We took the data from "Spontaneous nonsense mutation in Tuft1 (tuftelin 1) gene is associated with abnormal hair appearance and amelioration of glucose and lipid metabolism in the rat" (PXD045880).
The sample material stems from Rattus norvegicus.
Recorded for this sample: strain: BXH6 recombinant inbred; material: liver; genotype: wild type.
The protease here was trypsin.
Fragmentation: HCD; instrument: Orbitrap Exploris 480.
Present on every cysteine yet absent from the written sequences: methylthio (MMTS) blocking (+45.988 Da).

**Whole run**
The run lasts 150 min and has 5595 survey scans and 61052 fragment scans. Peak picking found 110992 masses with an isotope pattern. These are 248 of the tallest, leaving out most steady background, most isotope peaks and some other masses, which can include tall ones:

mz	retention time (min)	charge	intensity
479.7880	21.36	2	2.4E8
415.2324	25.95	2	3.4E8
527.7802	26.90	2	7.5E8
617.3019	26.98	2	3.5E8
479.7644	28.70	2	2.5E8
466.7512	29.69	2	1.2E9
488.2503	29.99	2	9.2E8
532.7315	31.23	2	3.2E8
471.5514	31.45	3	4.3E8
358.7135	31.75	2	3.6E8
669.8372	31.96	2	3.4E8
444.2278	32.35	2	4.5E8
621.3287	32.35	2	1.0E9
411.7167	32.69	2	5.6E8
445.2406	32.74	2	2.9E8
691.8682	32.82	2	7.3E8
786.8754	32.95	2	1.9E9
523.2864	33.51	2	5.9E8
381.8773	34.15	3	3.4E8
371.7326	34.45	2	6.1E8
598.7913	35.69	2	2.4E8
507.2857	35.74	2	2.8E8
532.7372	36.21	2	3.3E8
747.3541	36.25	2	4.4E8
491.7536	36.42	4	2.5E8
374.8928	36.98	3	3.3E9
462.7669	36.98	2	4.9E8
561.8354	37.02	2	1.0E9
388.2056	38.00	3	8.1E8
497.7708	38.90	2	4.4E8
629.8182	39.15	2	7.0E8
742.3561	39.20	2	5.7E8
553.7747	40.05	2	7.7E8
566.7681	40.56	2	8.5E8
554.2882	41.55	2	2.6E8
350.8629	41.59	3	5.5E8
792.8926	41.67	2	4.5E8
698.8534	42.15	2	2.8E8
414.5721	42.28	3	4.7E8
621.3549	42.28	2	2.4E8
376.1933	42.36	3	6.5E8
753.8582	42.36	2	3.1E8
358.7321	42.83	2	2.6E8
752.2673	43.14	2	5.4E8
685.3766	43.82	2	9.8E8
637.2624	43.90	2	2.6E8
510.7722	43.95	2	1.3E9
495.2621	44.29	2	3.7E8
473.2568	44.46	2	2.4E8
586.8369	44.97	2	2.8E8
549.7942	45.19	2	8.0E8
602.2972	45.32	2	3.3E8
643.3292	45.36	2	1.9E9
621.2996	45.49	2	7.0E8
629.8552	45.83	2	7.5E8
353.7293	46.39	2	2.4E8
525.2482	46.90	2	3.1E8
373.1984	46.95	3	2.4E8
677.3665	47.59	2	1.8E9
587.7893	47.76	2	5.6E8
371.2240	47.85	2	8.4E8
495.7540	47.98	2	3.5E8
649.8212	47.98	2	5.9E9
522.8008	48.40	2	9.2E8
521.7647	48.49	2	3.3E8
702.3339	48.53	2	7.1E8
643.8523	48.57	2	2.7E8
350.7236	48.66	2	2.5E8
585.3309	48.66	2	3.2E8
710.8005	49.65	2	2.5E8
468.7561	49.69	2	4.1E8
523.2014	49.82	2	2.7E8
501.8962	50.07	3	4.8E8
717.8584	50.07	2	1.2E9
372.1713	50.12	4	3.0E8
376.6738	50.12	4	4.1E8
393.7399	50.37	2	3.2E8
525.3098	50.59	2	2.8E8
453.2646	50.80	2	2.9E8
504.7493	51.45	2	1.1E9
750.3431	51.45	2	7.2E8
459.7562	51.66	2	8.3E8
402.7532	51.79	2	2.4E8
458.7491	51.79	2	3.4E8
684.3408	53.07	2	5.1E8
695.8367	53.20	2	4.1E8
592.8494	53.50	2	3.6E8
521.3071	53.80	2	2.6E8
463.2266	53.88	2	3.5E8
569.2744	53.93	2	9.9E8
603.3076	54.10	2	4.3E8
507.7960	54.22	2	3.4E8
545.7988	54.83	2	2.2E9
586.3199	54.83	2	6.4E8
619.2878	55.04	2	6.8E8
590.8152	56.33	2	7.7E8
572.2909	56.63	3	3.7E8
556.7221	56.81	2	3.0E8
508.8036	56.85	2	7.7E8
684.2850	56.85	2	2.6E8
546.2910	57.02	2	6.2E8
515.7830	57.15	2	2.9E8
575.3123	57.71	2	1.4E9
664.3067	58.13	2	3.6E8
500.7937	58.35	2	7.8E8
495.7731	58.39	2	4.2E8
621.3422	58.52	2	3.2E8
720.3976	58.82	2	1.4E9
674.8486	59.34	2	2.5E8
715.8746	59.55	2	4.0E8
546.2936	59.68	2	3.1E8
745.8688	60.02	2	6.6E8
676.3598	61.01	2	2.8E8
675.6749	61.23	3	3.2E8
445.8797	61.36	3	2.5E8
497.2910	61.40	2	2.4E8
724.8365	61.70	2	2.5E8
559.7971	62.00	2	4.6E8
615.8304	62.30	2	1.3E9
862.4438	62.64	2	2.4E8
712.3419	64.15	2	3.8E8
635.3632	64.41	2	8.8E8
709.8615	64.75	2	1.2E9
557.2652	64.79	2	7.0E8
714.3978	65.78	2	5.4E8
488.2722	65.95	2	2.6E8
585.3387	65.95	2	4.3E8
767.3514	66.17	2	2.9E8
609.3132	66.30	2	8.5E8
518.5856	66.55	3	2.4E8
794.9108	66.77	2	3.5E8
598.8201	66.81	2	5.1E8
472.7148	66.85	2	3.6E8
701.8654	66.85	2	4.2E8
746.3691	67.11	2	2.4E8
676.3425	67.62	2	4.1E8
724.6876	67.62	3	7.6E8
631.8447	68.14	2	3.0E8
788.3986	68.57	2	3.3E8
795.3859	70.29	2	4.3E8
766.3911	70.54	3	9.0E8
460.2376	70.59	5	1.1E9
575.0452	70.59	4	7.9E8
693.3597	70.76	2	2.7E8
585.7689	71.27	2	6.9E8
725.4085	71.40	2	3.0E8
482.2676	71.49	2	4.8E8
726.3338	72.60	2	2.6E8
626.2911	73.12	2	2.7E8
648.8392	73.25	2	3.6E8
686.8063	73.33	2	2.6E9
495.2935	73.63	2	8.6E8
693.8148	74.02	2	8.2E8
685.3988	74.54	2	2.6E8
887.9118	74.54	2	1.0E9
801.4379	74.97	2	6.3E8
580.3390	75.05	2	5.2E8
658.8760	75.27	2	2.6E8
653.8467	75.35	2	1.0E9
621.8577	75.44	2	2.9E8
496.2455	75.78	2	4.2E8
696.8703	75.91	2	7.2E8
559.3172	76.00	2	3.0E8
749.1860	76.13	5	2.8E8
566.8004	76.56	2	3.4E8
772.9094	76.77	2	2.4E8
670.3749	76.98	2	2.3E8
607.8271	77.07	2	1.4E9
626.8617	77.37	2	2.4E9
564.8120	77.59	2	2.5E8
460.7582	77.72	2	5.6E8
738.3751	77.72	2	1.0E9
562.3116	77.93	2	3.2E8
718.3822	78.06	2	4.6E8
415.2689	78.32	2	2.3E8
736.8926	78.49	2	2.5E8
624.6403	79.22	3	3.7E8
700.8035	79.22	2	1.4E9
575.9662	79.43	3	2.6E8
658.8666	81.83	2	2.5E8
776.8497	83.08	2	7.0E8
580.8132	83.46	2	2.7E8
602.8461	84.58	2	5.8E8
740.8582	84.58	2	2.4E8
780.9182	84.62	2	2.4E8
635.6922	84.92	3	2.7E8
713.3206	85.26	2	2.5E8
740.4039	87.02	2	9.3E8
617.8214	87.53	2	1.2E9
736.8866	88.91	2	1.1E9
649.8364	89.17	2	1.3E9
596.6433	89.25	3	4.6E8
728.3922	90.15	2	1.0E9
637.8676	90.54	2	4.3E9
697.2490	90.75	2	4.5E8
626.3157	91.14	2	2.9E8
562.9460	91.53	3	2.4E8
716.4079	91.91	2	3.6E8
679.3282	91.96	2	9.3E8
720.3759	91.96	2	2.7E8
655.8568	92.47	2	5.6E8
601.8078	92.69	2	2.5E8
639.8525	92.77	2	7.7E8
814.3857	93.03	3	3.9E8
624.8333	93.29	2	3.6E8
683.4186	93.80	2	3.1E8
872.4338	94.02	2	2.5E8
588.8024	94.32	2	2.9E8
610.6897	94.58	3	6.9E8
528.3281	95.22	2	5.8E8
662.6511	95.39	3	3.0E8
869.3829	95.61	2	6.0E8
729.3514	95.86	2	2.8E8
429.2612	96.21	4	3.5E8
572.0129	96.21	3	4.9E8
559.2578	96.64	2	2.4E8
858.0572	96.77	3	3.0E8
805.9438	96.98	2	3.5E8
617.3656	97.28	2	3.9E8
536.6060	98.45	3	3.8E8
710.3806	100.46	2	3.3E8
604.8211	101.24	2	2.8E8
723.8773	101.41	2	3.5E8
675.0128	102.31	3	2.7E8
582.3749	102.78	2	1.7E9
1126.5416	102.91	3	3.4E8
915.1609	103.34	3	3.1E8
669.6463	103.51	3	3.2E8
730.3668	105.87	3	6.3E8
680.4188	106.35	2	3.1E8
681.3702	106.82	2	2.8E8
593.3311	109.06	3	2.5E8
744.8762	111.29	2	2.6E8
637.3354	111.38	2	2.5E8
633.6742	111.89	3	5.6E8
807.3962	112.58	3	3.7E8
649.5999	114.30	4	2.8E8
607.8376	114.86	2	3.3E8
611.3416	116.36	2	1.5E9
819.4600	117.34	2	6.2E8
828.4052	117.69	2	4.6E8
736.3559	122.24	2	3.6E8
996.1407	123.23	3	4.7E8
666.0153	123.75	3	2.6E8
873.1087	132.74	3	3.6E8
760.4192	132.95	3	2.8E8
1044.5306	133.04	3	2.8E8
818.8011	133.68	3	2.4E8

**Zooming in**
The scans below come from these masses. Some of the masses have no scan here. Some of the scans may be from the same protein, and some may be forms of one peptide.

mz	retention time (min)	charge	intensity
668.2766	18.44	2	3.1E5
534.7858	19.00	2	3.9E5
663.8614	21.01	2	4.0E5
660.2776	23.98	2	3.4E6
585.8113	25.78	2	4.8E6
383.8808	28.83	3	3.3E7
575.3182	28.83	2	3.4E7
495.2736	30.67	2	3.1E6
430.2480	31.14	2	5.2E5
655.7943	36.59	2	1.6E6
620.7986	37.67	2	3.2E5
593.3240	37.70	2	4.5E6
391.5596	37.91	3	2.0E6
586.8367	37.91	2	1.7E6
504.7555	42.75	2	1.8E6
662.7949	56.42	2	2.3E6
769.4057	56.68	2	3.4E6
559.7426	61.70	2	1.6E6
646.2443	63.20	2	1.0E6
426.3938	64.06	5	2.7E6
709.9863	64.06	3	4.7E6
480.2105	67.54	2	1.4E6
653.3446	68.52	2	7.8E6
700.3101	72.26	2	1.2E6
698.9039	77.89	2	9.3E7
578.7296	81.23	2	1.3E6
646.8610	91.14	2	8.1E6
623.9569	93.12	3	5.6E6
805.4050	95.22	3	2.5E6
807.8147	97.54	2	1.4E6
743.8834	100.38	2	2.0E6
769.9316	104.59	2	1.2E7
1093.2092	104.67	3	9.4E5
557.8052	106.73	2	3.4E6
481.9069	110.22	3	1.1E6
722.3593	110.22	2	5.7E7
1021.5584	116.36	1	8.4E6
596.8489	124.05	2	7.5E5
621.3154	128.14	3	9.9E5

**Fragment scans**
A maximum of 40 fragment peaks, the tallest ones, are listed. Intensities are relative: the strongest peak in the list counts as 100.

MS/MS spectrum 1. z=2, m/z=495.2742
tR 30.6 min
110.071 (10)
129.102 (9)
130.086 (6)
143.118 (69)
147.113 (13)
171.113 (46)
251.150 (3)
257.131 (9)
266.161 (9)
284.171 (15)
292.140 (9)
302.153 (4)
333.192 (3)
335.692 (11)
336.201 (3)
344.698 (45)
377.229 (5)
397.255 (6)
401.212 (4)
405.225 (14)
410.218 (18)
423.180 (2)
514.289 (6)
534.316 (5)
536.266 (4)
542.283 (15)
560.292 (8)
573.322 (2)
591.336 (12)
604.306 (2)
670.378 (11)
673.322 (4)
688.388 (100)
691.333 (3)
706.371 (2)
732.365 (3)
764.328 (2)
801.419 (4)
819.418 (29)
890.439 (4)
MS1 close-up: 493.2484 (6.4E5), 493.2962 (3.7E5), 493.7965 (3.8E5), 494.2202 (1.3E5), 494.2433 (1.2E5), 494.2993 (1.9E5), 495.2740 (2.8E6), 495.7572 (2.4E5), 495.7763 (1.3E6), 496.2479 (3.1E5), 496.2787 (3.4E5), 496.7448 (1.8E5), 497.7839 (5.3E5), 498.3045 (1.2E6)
Interpretation: KVSDYLHK
Probability correct: 50%
Close rivals: another sequence or form [50%]
What each peak is: immonium H 110.071; y1-H2O 129.102; y1-NH3 130.086; y1 147.113; y2-H2O 266.161; y2 284.171; y3 397.255; b6 706.371

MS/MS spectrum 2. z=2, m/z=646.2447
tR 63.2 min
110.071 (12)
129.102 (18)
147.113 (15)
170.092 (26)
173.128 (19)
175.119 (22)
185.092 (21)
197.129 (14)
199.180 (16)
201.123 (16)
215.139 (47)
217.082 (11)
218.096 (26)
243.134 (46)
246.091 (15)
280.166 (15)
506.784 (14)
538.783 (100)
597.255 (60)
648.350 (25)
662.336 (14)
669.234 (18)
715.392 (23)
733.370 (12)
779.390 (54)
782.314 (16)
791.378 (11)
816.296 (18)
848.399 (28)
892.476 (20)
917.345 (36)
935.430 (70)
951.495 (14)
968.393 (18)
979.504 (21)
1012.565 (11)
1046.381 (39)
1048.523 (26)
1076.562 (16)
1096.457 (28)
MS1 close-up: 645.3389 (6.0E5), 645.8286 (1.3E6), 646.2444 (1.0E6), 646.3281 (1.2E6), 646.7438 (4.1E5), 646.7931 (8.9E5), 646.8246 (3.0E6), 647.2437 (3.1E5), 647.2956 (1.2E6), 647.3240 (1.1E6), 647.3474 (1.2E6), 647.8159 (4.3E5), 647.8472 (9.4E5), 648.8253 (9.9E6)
Interpretation: NMETFCEESR
Probability correct: 99%
Close rivals: none close
What each peak is: y1 175.119; a2 218.096; b2 246.091; y5 669.234; y6 816.296; y7 917.345; y8 1046.381

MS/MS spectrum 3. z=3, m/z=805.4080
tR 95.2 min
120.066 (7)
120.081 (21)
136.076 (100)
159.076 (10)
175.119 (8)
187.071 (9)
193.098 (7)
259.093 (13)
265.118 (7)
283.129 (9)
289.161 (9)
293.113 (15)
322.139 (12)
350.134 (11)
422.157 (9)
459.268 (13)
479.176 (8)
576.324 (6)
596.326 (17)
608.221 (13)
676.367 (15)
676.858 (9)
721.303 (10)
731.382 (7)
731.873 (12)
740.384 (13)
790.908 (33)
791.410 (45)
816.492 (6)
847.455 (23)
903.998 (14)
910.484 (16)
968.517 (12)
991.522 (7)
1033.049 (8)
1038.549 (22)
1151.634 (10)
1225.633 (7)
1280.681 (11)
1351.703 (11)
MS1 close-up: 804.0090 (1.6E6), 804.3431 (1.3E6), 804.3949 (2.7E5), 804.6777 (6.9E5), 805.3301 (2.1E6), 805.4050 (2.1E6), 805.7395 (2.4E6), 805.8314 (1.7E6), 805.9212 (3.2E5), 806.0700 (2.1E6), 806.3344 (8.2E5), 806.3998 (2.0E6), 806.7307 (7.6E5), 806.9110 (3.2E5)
Interpretation: DAYEELLTQAEIQSNIHAVNR
Probability correct: 99%
Close rivals: none close
What each peak is: immonium Y 136.076; a2 159.076; y1 175.119; b2 187.071; internal-EE 259.093; internal-YE-CO 265.118; y2 289.161; internal-YE 293.113; a3 322.139; b3 350.134; internal-YEE 422.157; y4 459.268; b4 479.176; y10^2 576.324; y5 596.326; b5 608.221; y12^2 676.367; b6 721.303; y13-H2O^2 731.382; y13-NH3^2 731.873; y13^2 740.384; y14^2 790.908; y14^2 iso1 791.410; y15^2 847.455; y16^2 903.998; y8 910.484; y17^2 968.517; y18^2 1033.049; y9 1038.549; y10 1151.634; y11 1280.681; y12 1351.703

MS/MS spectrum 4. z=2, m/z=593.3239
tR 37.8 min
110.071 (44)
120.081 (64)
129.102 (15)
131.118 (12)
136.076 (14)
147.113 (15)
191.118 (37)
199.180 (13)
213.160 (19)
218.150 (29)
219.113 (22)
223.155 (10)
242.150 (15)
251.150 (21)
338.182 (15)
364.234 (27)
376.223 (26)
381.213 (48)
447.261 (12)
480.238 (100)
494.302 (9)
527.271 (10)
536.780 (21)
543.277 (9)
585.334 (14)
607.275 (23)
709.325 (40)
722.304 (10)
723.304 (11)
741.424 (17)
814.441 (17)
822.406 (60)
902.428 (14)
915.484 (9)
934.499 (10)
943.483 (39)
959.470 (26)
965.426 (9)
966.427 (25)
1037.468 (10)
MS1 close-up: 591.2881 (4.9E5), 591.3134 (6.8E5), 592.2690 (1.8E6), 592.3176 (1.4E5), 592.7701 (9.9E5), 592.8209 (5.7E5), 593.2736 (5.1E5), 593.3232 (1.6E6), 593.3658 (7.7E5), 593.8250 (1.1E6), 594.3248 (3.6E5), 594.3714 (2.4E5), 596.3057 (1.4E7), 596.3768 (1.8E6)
Interpretation: LLHLNQEYR
Probability correct: 99%
Close rivals: none close
What each peak is: immonium H 110.071; immonium Y 136.076; a2 199.180; y2 338.182; b3 364.234; y7^2 480.238; y8^2 536.780; y5 709.325; y6 822.406; y7 959.470

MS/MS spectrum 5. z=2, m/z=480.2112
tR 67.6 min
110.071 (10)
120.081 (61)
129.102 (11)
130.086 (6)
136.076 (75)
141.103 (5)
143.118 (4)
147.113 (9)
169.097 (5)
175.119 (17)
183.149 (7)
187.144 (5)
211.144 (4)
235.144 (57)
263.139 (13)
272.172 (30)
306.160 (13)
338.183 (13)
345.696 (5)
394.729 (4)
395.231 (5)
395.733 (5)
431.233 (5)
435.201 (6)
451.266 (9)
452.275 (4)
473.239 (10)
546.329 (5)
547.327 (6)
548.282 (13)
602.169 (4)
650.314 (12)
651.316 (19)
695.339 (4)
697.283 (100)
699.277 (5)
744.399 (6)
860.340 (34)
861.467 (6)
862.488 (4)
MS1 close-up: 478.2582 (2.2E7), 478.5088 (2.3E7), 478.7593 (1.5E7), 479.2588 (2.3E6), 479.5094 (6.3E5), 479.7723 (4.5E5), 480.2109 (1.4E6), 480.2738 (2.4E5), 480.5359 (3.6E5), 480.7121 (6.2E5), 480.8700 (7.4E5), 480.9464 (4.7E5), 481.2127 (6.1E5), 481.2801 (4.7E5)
Interpretation: VYCLEMR
Probability correct: 99%
Close rivals: none close
What each peak is: immonium Y 136.076; y1 175.119; a2 235.144; b2 263.139; y2 306.160; y3 435.201; y4 548.282; y5 697.283; y6 860.340

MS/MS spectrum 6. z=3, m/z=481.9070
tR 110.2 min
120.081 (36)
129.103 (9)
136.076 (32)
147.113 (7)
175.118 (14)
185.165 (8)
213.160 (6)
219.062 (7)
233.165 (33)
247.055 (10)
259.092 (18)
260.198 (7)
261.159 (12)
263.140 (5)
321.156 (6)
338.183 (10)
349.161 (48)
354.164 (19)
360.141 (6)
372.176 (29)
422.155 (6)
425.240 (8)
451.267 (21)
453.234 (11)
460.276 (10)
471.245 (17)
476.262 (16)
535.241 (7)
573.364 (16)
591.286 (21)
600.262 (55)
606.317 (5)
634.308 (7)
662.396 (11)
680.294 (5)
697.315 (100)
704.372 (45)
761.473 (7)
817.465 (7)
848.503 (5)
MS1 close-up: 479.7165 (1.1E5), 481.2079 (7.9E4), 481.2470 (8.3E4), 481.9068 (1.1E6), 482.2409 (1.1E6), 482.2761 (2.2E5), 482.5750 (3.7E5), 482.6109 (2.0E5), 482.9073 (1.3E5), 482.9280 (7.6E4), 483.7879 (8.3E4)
Interpretation: EEIVYLPCIYR
Probability correct: 99%
Close rivals: none close
What each peak is: immonium Y 136.076; y1 175.118; internal-IV-CO 185.165; internal-IV 213.160; internal-PC-CO 219.062; internal-PC 247.055; b2 259.092; internal-VY 263.140; y2-NH3 321.156; y2 338.183; y5^2 349.161; b3-H2O 354.164; internal-LPC 360.141; b3 372.176; y3 451.267; b4-H2O 453.234; b4 471.245; y4 600.262; a5 606.317; b5 634.308; y5-NH3 680.294; y5 697.315

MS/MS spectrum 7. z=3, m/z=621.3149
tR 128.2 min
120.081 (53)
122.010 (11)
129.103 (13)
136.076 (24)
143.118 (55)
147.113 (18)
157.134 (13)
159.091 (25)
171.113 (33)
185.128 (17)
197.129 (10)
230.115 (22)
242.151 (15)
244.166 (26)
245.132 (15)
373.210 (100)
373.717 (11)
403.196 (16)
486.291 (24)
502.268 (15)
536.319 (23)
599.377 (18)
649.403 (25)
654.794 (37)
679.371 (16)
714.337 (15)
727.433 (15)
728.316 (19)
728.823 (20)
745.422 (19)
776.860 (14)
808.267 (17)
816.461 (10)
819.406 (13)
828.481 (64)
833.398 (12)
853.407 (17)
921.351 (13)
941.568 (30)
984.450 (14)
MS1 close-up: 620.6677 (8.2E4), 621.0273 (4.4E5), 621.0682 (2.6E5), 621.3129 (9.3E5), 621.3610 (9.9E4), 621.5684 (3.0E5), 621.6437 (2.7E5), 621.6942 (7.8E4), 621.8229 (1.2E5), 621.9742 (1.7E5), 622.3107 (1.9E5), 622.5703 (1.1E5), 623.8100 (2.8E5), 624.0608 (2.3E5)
Interpretation: GLACNPGCIITQILPEK
Probability correct: 90%
Close rivals: none close
What each peak is: y1-H2O 129.103; a2 143.118; y1 147.113; internal-LA-CO 157.134; b2 171.113; internal-LA 185.128; internal-TQ 230.115; b3 242.151; y3 373.210; y4 486.291; y5 599.377; y12^2 679.371; y6 727.433; b8 808.267; y7 828.481; b9 921.351; y8 941.568

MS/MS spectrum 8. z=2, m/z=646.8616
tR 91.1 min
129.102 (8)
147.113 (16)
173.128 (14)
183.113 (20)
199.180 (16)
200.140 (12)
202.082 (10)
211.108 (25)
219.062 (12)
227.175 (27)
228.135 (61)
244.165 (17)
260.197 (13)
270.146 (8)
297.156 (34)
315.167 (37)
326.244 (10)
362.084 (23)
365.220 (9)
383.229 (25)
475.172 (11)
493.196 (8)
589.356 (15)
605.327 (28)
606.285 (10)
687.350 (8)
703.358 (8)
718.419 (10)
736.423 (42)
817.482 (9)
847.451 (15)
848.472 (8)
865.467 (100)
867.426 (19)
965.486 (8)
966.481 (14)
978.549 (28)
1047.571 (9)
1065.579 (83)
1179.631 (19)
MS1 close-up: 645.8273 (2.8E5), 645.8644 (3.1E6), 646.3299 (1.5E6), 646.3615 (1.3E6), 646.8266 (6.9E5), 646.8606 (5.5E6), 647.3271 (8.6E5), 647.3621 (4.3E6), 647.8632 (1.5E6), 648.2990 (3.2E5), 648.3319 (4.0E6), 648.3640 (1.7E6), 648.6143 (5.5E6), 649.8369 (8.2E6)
Interpretation: LNSIEFTDIIK
Probability correct: 99%
Close rivals: none close
What each peak is: y1-H2O 129.102; y1 147.113; internal-II-CO 199.180; a2 200.140; internal-NS 202.082; b2-NH3 211.108; internal-II 227.175; b2 228.135; y2 260.197; b3-H2O 297.156; b3 315.167; internal-EFTD 493.196; y5 589.356; y6-H2O 718.419; y6 736.423; y7-H2O 847.451; y7 865.467; y8 978.549; y9-H2O 1047.571; y9 1065.579; y10 1179.631

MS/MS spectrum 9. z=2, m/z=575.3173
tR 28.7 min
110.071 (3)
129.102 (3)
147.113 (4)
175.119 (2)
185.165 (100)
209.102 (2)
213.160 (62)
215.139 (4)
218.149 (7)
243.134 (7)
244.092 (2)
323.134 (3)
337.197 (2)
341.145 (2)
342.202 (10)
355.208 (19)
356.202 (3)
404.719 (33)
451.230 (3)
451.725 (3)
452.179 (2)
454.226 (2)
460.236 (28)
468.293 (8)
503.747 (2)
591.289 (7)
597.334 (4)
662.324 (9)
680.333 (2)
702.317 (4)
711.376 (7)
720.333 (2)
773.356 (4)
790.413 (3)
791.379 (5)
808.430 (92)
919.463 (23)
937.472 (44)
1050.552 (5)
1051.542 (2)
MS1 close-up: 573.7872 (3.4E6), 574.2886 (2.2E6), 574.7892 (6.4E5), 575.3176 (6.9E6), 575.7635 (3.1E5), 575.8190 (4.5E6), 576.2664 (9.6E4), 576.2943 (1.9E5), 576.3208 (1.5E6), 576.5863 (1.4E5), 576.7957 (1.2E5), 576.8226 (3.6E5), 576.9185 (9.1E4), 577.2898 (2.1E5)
Interpretation: VIEPNEIHAK
Probability correct: 99%
Close rivals: none close
What each peak is: immonium H 110.071; y1-H2O 129.102; y1 147.113; a2 185.165; internal-HA 209.102; b2 213.160; internal-IE-CO 215.139; y2 218.149; internal-IE 243.134; internal-NE 244.092; internal-EPN-H2O 323.134; y3-H2O 337.197; internal-EPN 341.145; b3 342.202; y3 355.208; y7^2 404.719; internal-EIHA 451.230; internal-IEPN 454.226; y8-H2O^2 460.236; y4 468.293; internal-PNEIH 591.289; y5 597.334; internal-PNEIHA 662.324; y6 711.376; y7-H2O 790.413; y7 808.430; y8-H2O 919.463; y8 937.472; y9 1050.552

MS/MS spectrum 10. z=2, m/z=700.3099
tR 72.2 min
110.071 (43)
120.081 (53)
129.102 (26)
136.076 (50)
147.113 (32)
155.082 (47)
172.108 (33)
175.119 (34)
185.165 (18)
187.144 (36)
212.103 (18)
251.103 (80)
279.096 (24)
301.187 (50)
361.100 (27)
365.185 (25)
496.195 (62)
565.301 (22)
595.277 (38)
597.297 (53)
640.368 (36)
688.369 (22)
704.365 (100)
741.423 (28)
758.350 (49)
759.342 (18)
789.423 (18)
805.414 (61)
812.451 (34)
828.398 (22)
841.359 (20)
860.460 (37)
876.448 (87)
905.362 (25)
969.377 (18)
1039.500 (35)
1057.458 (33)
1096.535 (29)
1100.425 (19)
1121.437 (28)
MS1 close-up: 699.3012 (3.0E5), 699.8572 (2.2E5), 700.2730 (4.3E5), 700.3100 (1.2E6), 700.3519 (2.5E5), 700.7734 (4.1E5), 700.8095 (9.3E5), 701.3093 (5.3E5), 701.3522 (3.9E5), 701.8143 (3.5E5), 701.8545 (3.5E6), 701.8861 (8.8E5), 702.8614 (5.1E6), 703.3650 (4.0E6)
Interpretation: CGPGYATPLEAM(ox)K
Probability correct: 99%
Close rivals: none close
What each peak is: y1-H2O 129.102; immonium Y 136.076; y1 147.113; internal-GPG 212.103; y3-CH4SO 301.187; b4 361.100; y3 365.185; y11-CH4SO^2 565.301; y11^2 597.297; y6-CH4SO 640.368; y6 704.365; y7 805.414; y8-CH4SO 812.451; y8 876.448; y10 1096.535

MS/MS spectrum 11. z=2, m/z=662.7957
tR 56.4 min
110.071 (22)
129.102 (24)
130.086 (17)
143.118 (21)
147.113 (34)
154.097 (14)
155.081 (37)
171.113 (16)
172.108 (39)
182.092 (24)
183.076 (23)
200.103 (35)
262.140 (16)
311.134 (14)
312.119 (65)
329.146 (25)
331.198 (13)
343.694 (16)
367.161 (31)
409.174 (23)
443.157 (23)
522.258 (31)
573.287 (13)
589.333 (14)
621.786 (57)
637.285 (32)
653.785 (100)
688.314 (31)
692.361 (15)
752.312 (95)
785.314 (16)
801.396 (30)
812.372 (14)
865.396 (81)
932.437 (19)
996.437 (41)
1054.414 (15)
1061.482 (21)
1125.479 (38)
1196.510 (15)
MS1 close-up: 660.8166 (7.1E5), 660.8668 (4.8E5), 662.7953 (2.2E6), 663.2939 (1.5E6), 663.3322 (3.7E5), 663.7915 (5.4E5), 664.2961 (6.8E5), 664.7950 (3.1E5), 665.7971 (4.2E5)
Interpretation: QAEMLDDLM(ox)DK
Probability correct: 99%
Close rivals: none close
What each peak is: y1-H2O 129.102; y1-NH3 130.086; y1 147.113; a2 172.108; b2-H2O 182.092; b2-NH3 183.076; b2 200.103; y2 262.140; b3-H2O 311.134; b3-NH3 312.119; b3 329.146; y3 409.174; b4-NH3 443.157; y4 522.258; y5-CH4SO 573.287; y5 637.285; precursor-H2O^2 653.785; y6-CH4SO 688.314; y6 752.312; b7-H2O 785.314; y7-CH4SO 801.396; y7 865.396; y8-CH4SO 932.437; y8 996.437; y9-CH4SO 1061.482; y9 1125.479; y10 1196.510

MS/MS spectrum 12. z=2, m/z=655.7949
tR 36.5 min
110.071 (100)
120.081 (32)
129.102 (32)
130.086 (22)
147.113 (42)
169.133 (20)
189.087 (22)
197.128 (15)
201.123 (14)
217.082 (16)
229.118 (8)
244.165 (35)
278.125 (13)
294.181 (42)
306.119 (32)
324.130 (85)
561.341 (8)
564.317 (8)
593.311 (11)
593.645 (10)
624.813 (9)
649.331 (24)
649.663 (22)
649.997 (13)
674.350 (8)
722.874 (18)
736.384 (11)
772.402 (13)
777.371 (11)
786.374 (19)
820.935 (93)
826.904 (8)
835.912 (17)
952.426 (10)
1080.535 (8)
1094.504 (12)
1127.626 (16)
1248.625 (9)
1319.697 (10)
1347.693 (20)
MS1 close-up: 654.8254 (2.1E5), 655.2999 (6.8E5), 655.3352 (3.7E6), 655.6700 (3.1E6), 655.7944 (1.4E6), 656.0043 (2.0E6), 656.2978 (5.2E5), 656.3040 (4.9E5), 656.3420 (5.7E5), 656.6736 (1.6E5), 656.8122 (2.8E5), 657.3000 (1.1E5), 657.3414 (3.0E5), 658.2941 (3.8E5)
Interpretation: SENDETEYVPK
Probability correct: 90%
Close rivals: none close
What each peak is: y1-H2O 129.102; y1-NH3 130.086; y1 147.113; a2 189.087; b2 217.082; y2 244.165; y6 736.384; y9 1094.504

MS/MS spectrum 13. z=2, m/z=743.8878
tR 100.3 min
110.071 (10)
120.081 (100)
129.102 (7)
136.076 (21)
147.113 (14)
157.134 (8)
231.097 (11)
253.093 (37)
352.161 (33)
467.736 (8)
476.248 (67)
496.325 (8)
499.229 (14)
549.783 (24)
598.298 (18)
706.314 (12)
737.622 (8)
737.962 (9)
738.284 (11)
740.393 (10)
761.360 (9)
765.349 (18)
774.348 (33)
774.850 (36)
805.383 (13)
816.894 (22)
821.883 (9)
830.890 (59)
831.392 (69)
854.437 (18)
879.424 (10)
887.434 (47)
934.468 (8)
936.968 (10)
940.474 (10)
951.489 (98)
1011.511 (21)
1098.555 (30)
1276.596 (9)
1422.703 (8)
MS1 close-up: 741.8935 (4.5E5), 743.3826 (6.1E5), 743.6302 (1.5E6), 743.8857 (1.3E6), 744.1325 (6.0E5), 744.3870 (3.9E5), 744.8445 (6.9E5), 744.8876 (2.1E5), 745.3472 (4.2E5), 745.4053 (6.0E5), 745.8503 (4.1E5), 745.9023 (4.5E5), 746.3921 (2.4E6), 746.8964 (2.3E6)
Interpretation: ALYQAEAFIADFK
Probability correct: 90%
Close rivals: none close
What each peak is: immonium F 120.081; y1-H2O 129.102; immonium Y 136.076; y1 147.113; a2 157.134; b4 476.248; y6 740.393; y8 940.474; y9 1011.511

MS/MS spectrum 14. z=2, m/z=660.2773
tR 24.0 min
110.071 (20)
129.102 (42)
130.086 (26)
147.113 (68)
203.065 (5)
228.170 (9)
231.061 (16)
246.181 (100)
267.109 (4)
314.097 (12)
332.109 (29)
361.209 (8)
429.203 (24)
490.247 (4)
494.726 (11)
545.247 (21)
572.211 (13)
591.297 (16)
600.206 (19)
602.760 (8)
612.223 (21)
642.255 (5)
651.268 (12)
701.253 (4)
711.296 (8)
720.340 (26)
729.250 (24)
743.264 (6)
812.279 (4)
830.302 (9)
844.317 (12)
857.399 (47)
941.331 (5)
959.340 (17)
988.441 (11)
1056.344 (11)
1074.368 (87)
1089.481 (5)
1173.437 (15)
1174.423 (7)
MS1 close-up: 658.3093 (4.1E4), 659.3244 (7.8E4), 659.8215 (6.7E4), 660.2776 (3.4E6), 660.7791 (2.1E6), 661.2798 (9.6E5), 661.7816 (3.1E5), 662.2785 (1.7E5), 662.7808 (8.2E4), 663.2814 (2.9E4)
Interpretation: DDTMHETEDVK
Probability correct: 99%
Close rivals: none close
What each peak is: immonium H 110.071; y1-H2O 129.102; y1-NH3 130.086; y1 147.113; a2 203.065; y2-H2O 228.170; b2 231.061; y2 246.181; internal-HE 267.109; b3-H2O 314.097; b3 332.109; y3 361.209; y7^2 429.203; y4 490.247; y8^2 494.726; y9^2 545.247; a5 572.211; y5 591.297; b5 600.206; y10^2 602.760; precursor-H2O^2 651.268; a6 701.253; y6 720.340; b6 729.250; b7-H2O 812.279; b7 830.302; y7 857.399; b8-H2O 941.331; b8 959.340; y8 988.441; b9 1074.368; y9 1089.481; b10 1173.437

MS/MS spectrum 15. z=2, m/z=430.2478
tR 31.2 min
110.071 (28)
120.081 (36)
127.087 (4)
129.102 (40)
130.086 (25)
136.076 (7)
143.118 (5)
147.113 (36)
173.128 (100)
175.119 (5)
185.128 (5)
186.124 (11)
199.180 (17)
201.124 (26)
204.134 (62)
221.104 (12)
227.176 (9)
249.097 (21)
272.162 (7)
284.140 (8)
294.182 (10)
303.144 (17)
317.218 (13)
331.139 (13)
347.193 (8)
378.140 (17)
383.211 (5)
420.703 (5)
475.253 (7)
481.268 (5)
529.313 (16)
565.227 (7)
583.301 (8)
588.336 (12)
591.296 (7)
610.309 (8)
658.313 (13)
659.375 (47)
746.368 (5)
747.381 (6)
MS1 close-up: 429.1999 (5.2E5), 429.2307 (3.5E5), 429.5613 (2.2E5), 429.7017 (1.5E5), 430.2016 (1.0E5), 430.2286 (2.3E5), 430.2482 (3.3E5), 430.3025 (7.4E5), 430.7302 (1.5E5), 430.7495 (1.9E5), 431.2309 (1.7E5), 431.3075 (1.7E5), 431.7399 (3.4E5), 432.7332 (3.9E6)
Interpretation: SLALQAEK
Probability correct: 99%
Close rivals: none close
What each peak is: y1-H2O 129.102; y1-NH3 130.086; y1 147.113; a2 173.128; b2 201.124; b3 272.162; y3 347.193; y4 475.253; y5 588.336; y6 659.375

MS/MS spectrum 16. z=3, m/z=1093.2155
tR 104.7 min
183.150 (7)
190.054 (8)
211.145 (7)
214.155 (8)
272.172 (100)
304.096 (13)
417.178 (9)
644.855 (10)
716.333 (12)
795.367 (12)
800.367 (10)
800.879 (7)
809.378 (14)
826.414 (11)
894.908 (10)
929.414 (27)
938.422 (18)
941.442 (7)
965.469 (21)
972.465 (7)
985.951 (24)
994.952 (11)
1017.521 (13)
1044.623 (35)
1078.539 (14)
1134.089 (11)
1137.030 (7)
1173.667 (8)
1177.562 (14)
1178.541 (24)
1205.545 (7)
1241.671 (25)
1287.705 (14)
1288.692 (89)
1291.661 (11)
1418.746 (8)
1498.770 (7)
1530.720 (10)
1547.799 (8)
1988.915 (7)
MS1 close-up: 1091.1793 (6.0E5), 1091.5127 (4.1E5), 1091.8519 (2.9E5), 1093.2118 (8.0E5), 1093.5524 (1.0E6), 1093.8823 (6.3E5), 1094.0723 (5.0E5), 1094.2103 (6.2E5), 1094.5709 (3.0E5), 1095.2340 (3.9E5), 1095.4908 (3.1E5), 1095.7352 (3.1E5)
Interpretation: LSQTSNVDKEEEAVSIEMNEPVQLTFALR
Probability correct: 90%
Close rivals: none close
What each peak is: b13^2 716.333; b15-H2O^2 800.367; b15-NH3^2 800.879; b15^2 809.378; y9 1044.623; y10 1173.667; y11 1287.705; y12 1418.746; b14 1530.720; y13 1547.799

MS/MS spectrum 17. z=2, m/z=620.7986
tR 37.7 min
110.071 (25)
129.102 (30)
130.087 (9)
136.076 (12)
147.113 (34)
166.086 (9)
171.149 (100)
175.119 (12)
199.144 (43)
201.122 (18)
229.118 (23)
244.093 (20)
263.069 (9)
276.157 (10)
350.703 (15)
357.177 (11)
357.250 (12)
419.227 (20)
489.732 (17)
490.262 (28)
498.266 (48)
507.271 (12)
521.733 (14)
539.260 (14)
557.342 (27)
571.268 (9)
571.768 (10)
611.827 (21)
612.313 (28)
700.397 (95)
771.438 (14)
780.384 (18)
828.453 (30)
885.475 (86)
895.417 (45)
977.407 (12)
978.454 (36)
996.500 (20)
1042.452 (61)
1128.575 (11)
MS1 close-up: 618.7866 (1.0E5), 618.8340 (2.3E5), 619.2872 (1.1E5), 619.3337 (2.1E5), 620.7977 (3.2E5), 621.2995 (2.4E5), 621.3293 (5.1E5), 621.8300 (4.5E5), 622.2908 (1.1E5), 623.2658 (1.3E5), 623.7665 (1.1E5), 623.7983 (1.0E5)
Interpretation: VVM(ox)DYNNLEK
Probability correct: 99%
Close rivals: none close
What each peak is: y1-H2O 129.102; y1-NH3 130.087; immonium Y 136.076; y1 147.113; a2 171.149; b2 199.144; y2 276.157; internal-NLE 357.177; y8-CH4SO^2 489.732; y8^2 521.733; y9^2 571.268; y9^2 iso1 571.768; y6 780.384; y7 895.417; y8-CH4SO 978.454; y8 1042.452

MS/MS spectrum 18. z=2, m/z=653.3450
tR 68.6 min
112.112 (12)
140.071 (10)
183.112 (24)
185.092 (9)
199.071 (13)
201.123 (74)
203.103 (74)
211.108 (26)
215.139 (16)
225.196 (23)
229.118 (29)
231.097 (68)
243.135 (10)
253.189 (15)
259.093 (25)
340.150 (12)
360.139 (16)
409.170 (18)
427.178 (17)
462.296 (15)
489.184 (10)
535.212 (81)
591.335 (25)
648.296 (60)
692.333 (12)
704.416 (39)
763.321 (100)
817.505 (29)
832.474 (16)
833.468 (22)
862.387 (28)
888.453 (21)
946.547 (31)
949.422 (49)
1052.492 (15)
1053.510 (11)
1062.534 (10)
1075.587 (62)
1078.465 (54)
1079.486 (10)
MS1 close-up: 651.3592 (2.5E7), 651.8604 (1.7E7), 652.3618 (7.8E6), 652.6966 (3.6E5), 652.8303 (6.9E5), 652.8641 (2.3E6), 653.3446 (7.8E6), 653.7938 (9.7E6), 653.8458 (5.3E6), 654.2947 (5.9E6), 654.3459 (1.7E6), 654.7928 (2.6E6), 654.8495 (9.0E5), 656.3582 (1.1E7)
Interpretation: TEEELLETTLK
Probability correct: 99%
Close rivals: none close
What each peak is: a2 203.103; b2 231.097; b3 360.139; y4 462.296; b4 489.184; y5 591.335; y6 704.416; y7 817.505; y8 946.547; y9 1075.587
Likely interfering peptide: EVESVDLPNCR/2 at m/z 653.80, with b2 229.118; y4 535.212; y5 648.296; y6 763.321; y7 862.387; y8 949.422; y9 1078.465

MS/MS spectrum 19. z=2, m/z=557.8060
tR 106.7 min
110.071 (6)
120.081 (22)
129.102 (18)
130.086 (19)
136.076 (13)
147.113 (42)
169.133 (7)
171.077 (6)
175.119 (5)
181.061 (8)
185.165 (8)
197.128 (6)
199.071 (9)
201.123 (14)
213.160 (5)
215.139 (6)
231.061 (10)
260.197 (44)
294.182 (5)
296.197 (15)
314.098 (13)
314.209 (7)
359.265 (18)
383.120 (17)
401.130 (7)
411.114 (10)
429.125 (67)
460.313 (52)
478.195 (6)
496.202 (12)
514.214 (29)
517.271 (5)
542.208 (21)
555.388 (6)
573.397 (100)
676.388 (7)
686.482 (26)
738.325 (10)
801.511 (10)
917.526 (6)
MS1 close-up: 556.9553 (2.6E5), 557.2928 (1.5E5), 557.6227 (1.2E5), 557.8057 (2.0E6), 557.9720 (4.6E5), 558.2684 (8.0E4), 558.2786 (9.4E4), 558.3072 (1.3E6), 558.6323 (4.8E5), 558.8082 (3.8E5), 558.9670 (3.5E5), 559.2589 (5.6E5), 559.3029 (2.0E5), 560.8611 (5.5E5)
Interpretation: (pyro)-QSDDILTVLK
Probability correct: 99%
Close rivals: none close
What each peak is: y1-H2O 129.102; y1-NH3 130.086; y1 147.113; a2 171.077; b2-H2O 181.061; internal-VL-CO 185.165; internal-LT-H2O 197.128; b2 199.071; internal-TV 201.123; internal-VL 213.160; internal-LT 215.139; internal-DD 231.061; y2 260.197; internal-LTV-H2O 296.197; b3 314.098; internal-LTV 314.209; y3 359.265; a4 401.130; b4-H2O 411.114; b4 429.125; y4 460.313; a5 514.214; b5 542.208; y5-H2O 555.388; y5 573.397; y6 686.482; b7-H2O 738.325; y7 801.511

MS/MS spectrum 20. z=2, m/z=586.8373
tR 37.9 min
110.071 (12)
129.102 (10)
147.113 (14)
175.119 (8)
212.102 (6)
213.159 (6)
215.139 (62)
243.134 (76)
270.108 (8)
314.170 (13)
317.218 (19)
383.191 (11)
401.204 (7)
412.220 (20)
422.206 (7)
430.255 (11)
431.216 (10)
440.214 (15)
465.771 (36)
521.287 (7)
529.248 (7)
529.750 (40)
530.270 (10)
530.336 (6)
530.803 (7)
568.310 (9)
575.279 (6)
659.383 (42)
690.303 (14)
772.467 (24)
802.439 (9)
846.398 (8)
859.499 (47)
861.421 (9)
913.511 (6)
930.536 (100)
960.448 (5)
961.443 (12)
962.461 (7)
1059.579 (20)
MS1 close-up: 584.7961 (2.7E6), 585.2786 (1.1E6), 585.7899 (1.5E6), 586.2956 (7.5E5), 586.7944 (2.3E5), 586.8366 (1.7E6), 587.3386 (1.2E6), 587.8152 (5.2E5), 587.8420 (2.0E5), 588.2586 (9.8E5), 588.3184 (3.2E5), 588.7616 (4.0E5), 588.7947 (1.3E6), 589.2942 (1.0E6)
Interpretation: LEASIENLRK
Probability correct: 99%
Close rivals: none close
What each peak is: y1-H2O 129.102; y1 147.113; a2 215.139; b2 243.134; b3 314.170; b4-H2O 383.191; b4 401.204; y7^2 430.255; y8^2 465.771; y9-H2O^2 521.287; y4 530.336; y5 659.383; y6 772.467; y7 859.499; y8-NH3 913.511; y8 930.536; y9 1059.579

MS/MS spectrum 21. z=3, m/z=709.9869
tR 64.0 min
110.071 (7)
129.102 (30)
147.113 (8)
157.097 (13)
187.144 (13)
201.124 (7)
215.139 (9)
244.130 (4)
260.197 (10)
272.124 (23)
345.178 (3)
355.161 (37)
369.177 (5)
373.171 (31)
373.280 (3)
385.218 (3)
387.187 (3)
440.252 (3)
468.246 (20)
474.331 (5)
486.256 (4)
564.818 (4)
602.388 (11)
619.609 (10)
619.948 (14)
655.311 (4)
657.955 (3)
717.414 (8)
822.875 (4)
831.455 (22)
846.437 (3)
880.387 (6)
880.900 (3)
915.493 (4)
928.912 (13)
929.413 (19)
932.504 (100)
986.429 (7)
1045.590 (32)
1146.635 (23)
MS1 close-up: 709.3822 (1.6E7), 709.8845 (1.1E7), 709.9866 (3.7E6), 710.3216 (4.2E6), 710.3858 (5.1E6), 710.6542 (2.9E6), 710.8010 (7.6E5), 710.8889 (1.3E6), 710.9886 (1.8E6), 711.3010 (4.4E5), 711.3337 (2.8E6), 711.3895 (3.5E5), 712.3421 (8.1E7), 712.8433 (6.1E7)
Interpretation: GVDPDCAHHYQDVLFHTK
Probability correct: 90%
Close rivals: none close
What each peak is: immonium H 110.071; a2 129.102; y1 147.113; b2 157.097; a3 244.130; b3 272.124; b4 369.177; y3 385.218; y15^3 619.609; y15^3 iso1 619.948; y16^3 657.955; y13^2 822.875; y14^2 880.387; y15^2 928.912; y15^2 iso1 929.413; y16^2 986.429

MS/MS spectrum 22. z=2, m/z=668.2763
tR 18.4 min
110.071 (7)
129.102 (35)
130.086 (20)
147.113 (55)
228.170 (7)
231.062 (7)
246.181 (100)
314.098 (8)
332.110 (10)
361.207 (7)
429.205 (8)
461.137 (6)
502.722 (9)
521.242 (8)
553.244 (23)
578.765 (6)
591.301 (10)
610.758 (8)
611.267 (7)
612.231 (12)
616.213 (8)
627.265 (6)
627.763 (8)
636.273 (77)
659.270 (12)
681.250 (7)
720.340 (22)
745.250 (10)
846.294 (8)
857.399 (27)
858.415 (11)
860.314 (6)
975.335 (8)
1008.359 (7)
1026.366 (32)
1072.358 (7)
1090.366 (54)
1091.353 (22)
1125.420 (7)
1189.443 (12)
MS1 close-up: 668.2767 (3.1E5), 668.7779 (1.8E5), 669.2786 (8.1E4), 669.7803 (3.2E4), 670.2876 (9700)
Compared with scan 14, the neutral mass is about 16.00 Da heavier. Recurring here: scan 14's b3, y1, y2, y3, y5, y6, y7 and y7^2. Shifted by that mass: scan 14's b6 to 745.250, b7 to 846.294, b8 to 975.335, b9 to 1090.366, b10 to 1189.443.
Interpretation: DDTM(ox)HETEDVK
Probability correct: 99%
Close rivals: none close
What each peak is: immonium H 110.071; y1-H2O 129.102; y1-NH3 130.086; y1 147.113; y2-H2O 228.170; b2 231.062; y2 246.181; b3-H2O 314.098; b3 332.110; y3 361.207; y7^2 429.205; b4-H2O 461.137; y8^2 502.722; y9-CH4SO^2 521.242; y9^2 553.244; y5 591.301; y10^2 610.758; precursor-CH4SO^2 636.273; precursor-H2O^2 659.270; b6-CH4SO 681.250; y6 720.340; b6 745.250; b7 846.294; y7 857.399; b8 975.335; b9-CH4SO 1026.366; b9-H2O 1072.358; b9 1090.366; b10 1189.443

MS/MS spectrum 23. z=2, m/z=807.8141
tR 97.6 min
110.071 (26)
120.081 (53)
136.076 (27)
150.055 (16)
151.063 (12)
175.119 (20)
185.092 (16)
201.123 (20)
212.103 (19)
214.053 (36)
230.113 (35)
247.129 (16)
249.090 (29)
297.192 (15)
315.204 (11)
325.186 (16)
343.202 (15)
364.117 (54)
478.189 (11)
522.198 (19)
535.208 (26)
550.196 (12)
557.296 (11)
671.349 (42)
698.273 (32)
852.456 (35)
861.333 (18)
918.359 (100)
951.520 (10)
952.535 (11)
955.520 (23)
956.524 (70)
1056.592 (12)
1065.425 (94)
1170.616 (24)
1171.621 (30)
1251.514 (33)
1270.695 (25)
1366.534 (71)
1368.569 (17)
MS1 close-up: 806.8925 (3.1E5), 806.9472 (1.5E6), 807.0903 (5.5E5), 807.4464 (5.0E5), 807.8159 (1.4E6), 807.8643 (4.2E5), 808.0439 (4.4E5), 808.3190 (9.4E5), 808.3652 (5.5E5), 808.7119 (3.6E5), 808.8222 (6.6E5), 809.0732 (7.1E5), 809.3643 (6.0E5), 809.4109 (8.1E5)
Interpretation: TM(ox)DWFGYYGGPCR
Probability correct: 99%
Close rivals: none close
What each peak is: immonium F 120.081; immonium Y 136.076; y1 175.119; b2-CH4SO 185.092; internal-GGP 212.103; b2 249.090; b3 364.117; y4 478.189; a4 522.198; y5 535.208; b4 550.196; y6 698.273; y7 861.333; y8 918.359; y9 1065.425; y10 1251.514; y11 1366.534

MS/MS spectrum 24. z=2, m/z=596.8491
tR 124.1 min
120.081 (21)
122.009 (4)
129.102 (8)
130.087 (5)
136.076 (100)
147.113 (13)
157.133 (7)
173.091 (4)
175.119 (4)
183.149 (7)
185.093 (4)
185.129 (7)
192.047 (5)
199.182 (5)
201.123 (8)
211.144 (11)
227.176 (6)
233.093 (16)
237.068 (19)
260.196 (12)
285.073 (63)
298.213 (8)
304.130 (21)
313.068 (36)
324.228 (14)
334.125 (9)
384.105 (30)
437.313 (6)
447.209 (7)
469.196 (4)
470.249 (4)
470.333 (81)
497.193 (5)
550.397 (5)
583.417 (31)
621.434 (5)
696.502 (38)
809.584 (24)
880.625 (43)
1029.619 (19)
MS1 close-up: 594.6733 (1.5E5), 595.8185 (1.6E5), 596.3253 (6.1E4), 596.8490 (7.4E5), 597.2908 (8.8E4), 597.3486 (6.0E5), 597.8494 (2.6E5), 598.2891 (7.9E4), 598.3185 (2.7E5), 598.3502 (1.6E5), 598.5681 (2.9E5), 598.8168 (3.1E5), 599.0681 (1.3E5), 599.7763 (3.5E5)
Interpretation: YCALLLPLLK
Probability correct: 99%
Close rivals: none close
What each peak is: y1-H2O 129.102; y1-NH3 130.087; immonium Y 136.076; y1 147.113; internal-AL-CO 157.133; internal-LP-CO 183.149; internal-AL 185.129; internal-LL-CO 199.182; internal-LP 211.144; internal-LL 227.176; y2 260.196; a2 285.073; internal-ALL 298.213; b2 313.068; internal-LLP 324.228; internal-CAL 334.125; b3 384.105; internal-LLLP 437.313; internal-CALL 447.209; a4 469.196; y4 470.333; b4 497.193; y5 583.417; y6 696.502; y7 809.584; y8 880.625; y9 1029.619

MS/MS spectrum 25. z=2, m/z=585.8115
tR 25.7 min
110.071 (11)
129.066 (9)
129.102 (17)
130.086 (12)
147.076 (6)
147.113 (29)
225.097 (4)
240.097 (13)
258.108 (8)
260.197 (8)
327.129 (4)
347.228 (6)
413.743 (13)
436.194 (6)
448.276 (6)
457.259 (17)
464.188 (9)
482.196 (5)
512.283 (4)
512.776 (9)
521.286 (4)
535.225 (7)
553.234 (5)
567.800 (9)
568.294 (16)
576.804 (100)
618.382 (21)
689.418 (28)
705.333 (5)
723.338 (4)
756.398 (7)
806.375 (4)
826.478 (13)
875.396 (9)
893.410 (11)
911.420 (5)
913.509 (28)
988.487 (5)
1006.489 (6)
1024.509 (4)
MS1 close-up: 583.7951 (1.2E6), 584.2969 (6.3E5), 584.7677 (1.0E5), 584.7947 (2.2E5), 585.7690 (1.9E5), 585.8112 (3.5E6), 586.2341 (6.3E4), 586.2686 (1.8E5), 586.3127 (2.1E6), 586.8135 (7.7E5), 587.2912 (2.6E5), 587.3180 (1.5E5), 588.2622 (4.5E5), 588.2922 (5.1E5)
Interpretation: EQSHAGLTSLK
Probability correct: 99%
Close rivals: none close
What each peak is: immonium H 110.071; internal-AG 129.066; y1-H2O 129.102; y1-NH3 130.086; y1 147.113; internal-SH 225.097; b2-H2O 240.097; b2 258.108; y2 260.197; b3-H2O 327.129; y3 347.228; y8^2 413.743; y4 448.276; y9^2 457.259; b4-H2O 464.188; b4 482.196; y10-H2O^2 512.283; y10-NH3^2 512.776; y10^2 521.286; b5-H2O 535.225; b5 553.234; precursor-H2O^2 576.804; y6 618.382; y7 689.418; b7-H2O 705.333; b7 723.338; b8-H2O 806.375; y8 826.478; b9-H2O 893.410; b9 911.420; y9 913.509; b10-H2O 1006.489; b10 1024.509

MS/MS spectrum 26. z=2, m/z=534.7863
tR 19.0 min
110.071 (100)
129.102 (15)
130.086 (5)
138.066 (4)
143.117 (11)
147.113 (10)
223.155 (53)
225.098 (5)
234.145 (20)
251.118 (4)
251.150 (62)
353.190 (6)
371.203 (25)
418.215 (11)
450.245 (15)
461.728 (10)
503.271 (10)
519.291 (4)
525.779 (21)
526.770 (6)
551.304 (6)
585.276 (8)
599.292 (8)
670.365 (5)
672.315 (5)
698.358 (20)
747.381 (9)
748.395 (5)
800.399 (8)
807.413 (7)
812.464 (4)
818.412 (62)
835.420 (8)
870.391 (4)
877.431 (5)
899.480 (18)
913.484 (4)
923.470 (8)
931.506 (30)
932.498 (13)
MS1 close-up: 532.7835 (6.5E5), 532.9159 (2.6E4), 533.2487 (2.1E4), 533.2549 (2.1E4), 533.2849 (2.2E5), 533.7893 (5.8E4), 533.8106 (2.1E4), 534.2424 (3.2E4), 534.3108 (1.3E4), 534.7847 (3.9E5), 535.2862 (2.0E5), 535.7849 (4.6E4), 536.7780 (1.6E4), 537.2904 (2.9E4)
Interpretation: HLANYVHSK
Probability correct: 99%
Close rivals: none close
What each peak is: immonium H 110.071; y1-H2O 129.102; y1-NH3 130.086; y1 147.113; a2 223.155; internal-HS 225.098; y2 234.145; b2 251.150; y3-H2O 353.190; y3 371.203; b7^2 418.215; b8^2 461.728; precursor-H2O^2 525.779; b5 599.292; a6 670.365; b6 698.358; y6 747.381; y7-H2O 800.399; y7 818.412; b7 835.420; y8-H2O 913.484; y8 931.506

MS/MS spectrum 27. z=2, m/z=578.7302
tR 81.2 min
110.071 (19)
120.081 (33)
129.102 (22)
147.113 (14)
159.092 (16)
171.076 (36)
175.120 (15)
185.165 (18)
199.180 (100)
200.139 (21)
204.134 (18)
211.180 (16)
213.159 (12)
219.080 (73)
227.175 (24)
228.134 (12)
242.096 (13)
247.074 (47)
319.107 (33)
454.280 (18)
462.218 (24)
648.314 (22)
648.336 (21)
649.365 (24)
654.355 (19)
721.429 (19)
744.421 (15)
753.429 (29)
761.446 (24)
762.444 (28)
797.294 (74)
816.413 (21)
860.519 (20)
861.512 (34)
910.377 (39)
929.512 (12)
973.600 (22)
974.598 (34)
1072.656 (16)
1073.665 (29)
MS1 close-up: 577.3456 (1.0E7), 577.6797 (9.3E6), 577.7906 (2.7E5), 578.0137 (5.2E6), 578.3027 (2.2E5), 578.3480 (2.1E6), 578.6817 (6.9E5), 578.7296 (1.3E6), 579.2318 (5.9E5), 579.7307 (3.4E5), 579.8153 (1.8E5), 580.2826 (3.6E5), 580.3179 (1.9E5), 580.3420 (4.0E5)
Interpretation: DMICWGEEK
Probability correct: 99%
Close rivals: none close
What each peak is: y1-H2O 129.102; y1 147.113; immonium W 159.092; a2 219.080; b2 247.074; y4 462.218; y6 797.294; y7 910.377

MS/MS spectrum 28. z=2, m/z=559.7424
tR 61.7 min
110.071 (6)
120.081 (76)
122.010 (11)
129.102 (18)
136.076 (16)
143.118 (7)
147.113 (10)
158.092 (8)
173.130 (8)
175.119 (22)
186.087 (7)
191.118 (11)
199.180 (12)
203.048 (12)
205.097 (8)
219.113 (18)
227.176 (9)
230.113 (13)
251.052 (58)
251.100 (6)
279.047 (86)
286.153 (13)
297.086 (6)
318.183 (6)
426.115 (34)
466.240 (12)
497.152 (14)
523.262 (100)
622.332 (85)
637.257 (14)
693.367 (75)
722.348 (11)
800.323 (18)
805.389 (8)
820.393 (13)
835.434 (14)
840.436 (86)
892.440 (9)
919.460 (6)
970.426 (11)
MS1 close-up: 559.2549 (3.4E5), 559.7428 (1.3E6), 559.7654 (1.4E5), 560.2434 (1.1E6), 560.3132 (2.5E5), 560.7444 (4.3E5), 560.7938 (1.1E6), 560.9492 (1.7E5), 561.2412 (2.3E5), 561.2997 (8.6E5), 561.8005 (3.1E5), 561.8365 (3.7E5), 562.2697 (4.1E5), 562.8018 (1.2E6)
Interpretation: CEFAVGYQR
Probability correct: 99%
Close rivals: none close
What each peak is: immonium F 120.081; a1 122.010; immonium Y 136.076; y1-NH3 158.092; y1 175.119; internal-FA-CO 191.118; internal-FA 219.113; a2 251.052; b2 279.047; y2-NH3 286.153; internal-FAV 318.183; b3 426.115; y3 466.240; b4 497.152; y4 523.262; y5 622.332; y6 693.367; y7 840.436

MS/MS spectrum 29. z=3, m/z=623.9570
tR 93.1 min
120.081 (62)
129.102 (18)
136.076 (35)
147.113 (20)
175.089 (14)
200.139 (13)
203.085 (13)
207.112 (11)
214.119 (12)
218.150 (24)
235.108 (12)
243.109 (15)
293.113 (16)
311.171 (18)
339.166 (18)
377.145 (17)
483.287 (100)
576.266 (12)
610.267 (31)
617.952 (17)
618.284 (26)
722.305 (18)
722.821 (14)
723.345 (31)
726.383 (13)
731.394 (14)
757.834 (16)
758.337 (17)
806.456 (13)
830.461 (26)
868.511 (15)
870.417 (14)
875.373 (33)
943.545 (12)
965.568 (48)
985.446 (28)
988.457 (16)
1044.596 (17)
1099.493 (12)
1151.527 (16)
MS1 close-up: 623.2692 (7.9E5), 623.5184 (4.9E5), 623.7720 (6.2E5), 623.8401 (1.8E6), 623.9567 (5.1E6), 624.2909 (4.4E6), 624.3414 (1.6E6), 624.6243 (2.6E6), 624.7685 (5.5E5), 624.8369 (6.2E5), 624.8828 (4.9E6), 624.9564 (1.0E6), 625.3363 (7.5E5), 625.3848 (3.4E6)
Interpretation: QNIAYEYLCHLEEAK
Probability correct: 99%
Close rivals: none close
What each peak is: y1-H2O 129.102; immonium Y 136.076; y1 147.113; y2-H2O 200.139; y2 218.150; b2 243.109; b3-NH3 339.166; y9^2 576.266; precursor-H2O^3 617.952; precursor-NH3^3 618.284; y6 726.383; y12^2 757.834; y12^2 iso1 758.337; y7 875.373; y8 988.457; y9 1151.527
Likely interfering peptide: MATLVQDILDK/2 at m/z 623.84, with b2 203.085; y6 731.394; y7 830.461; y8 943.545; y9 1044.596

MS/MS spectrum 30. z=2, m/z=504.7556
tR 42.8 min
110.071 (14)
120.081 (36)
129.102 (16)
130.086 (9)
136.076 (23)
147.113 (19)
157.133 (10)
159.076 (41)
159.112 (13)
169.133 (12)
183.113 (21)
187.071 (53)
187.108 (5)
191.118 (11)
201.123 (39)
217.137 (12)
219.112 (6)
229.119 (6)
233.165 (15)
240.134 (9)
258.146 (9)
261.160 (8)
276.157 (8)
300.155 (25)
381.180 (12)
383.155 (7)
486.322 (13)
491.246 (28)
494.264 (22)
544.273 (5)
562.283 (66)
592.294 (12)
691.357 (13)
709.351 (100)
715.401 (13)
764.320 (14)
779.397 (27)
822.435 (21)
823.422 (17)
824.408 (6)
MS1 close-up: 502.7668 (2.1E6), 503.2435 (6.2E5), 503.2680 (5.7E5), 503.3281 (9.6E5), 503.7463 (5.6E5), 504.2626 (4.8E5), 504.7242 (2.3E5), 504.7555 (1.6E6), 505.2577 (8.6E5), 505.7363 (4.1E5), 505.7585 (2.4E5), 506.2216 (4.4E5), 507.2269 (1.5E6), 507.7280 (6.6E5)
Interpretation: DALFASQEK
Probability correct: 99%
Close rivals: none close
What each peak is: immonium F 120.081; y1-H2O 129.102; y1-NH3 130.086; y1 147.113; a2 159.076; b2 187.071; internal-FA-CO 191.118; internal-FA 219.112; internal-LF-CO 233.165; y2-H2O 258.146; internal-LF 261.160; y2 276.157; b3 300.155; y4 491.246; y5-H2O 544.273; y5 562.283; y6 709.351; y7 822.435

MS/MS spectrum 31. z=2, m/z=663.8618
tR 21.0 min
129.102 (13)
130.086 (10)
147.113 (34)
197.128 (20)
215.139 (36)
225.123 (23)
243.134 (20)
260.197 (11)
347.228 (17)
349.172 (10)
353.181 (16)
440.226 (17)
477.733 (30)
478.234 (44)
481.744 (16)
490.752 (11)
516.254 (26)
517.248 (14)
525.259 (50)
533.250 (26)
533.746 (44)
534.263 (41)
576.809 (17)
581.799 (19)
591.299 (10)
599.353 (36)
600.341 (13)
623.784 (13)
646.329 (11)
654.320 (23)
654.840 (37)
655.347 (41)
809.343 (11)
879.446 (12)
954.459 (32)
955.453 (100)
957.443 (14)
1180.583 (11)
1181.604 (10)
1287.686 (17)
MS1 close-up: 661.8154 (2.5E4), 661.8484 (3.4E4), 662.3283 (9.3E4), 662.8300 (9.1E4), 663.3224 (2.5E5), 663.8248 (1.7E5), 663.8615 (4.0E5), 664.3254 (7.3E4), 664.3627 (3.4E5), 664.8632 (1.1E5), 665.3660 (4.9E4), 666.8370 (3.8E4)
Relative to scan 25, this peptide measures about 156.10 Da heavier. Shared peaks include scan 25's y1, y2 and y3. Shifted by that mass: scan 25's b7 to 879.446 (b8 here).
Interpretation: REQSHAGLTSLK
Probability correct: 90%
Close rivals: none close
What each peak is: y1-H2O 129.102; y1-NH3 130.086; y1 147.113; y2 260.197; y3 347.228; b8^2 440.226; b9-H2O^2 481.744; b9^2 490.752; b10-H2O^2 525.259; b10^2 534.263; y11-H2O^2 576.809; b11-H2O^2 581.799; precursor-NH3^2 655.347; b8 879.446

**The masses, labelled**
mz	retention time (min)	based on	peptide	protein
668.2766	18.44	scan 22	DDTM(ox)HETEDVK	Uqcrb
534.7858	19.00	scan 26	HLANYVHSK	Gla
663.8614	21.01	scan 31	REQSHAGLTSLK	Urad
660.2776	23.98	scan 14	DDTMHETEDVK	Uqcrb
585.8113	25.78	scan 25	EQSHAGLTSLK	Urad
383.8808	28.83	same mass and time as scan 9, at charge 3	VIEPNEIHAK	Selenbp1
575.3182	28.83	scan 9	VIEPNEIHAK	Selenbp1
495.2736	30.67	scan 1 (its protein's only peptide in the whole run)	KVSDYLHK (uncertain)	Oas1f, if the peptide is right (rests on one peptide)
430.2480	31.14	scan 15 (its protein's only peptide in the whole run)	SLALQAEK	Tnfaip8l2 (rests on one peptide)
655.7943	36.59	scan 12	SENDETEYVPK	Tfrc
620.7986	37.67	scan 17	VVM(ox)DYNNLEK	Pnp
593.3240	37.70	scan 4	LLHLNQEYR	Urad
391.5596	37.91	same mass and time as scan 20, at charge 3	LEASIENLRK	Iqgap2
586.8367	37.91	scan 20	LEASIENLRK	Iqgap2
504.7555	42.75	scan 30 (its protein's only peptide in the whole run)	DALFASQEK	Peroxisomal biogenesis factor 19 (A6JG24) (rests on one peptide)
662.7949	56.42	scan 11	QAEMLDDLM(ox)DK	Ak2
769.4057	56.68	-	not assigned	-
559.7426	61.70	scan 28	CEFAVGYQR	Lars1
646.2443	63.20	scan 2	NMETFCEESR	Lars1
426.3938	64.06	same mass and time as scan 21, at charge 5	GVDPDCAHHYQDVLFHTK	Iqgap2
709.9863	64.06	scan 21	GVDPDCAHHYQDVLFHTK	Iqgap2
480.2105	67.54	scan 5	VYCLEMR	Mfn2
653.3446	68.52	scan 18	TEEELLETTLK	Ces1e
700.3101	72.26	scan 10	CGPGYATPLEAM(ox)K	Selenbp1
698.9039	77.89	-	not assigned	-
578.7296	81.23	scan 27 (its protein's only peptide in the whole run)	DMICWGEEK	Pmvk (rests on one peptide)
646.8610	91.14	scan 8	LNSIEFTDIIK	Tfrc
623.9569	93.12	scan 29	QNIAYEYLCHLEEAK	Iqgap2
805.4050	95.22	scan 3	DAYEELLTQAEIQSNIHAVNR	Iqgap2
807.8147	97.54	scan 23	TM(ox)DWFGYYGGPCR	Hoga1
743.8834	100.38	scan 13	ALYQAEAFIADFK	Serpina3l
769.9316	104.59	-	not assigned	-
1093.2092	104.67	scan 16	LSQTSNVDKEEEAVSIEMNEPVQLTFALR	Pcna
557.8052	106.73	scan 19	(pyro)-QSDDILTVLK	Iqgap2
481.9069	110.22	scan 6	EEIVYLPCIYR	Selenbp1
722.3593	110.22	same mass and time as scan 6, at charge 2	EEIVYLPCIYR	Selenbp1
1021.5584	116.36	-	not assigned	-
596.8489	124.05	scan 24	YCALLLPLLK	Eif2b5
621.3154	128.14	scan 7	GLACNPGCIITQILPEK	Gla

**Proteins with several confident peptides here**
- Scans 2 and 28: 2 peptides of Leucine--tRNA ligase, cytoplasmic (Lars1, Q5PPJ6). These scans cover residues 72-80 and 551-560 of its 1178 residues.
- Scans 3, 19, 20, 21 and 29: 5 peptides of IQ motif containing GTPase activating protein 2 (Iqgap2, A0A8I6AM38). These scans cover residues 34-48, 283-303, 485-502, 553-562 and 1044-1053 of its 1575 residues.
- Scans 4, 25 and 31: 3 peptides of 2-oxo-4-hydroxy-4-carboxy-5-ureidoimidazoline decarboxylase (Urad, M0RCU5). These scans cover residues 86-97 and 104-112 of its 214 residues.
- Scans 6, 9 and 10: 3 peptides of Methanethiol oxidase (Selenbp1, Q8VIF7). These scans cover residues 8-20, 24-34 and 121-130 of its 472 residues.
- Scans 7 and 26: 2 peptides of Alpha-galactosidase (Gla, A0ABK0LNX9). These scans cover residues 121-129 and 377-393 of its 423 residues.
- Scans 8 and 12: 2 peptides of Transferrin receptor protein 1 (Tfrc, Q99376). These scans cover residues 110-120 and 137-147 of its 761 residues.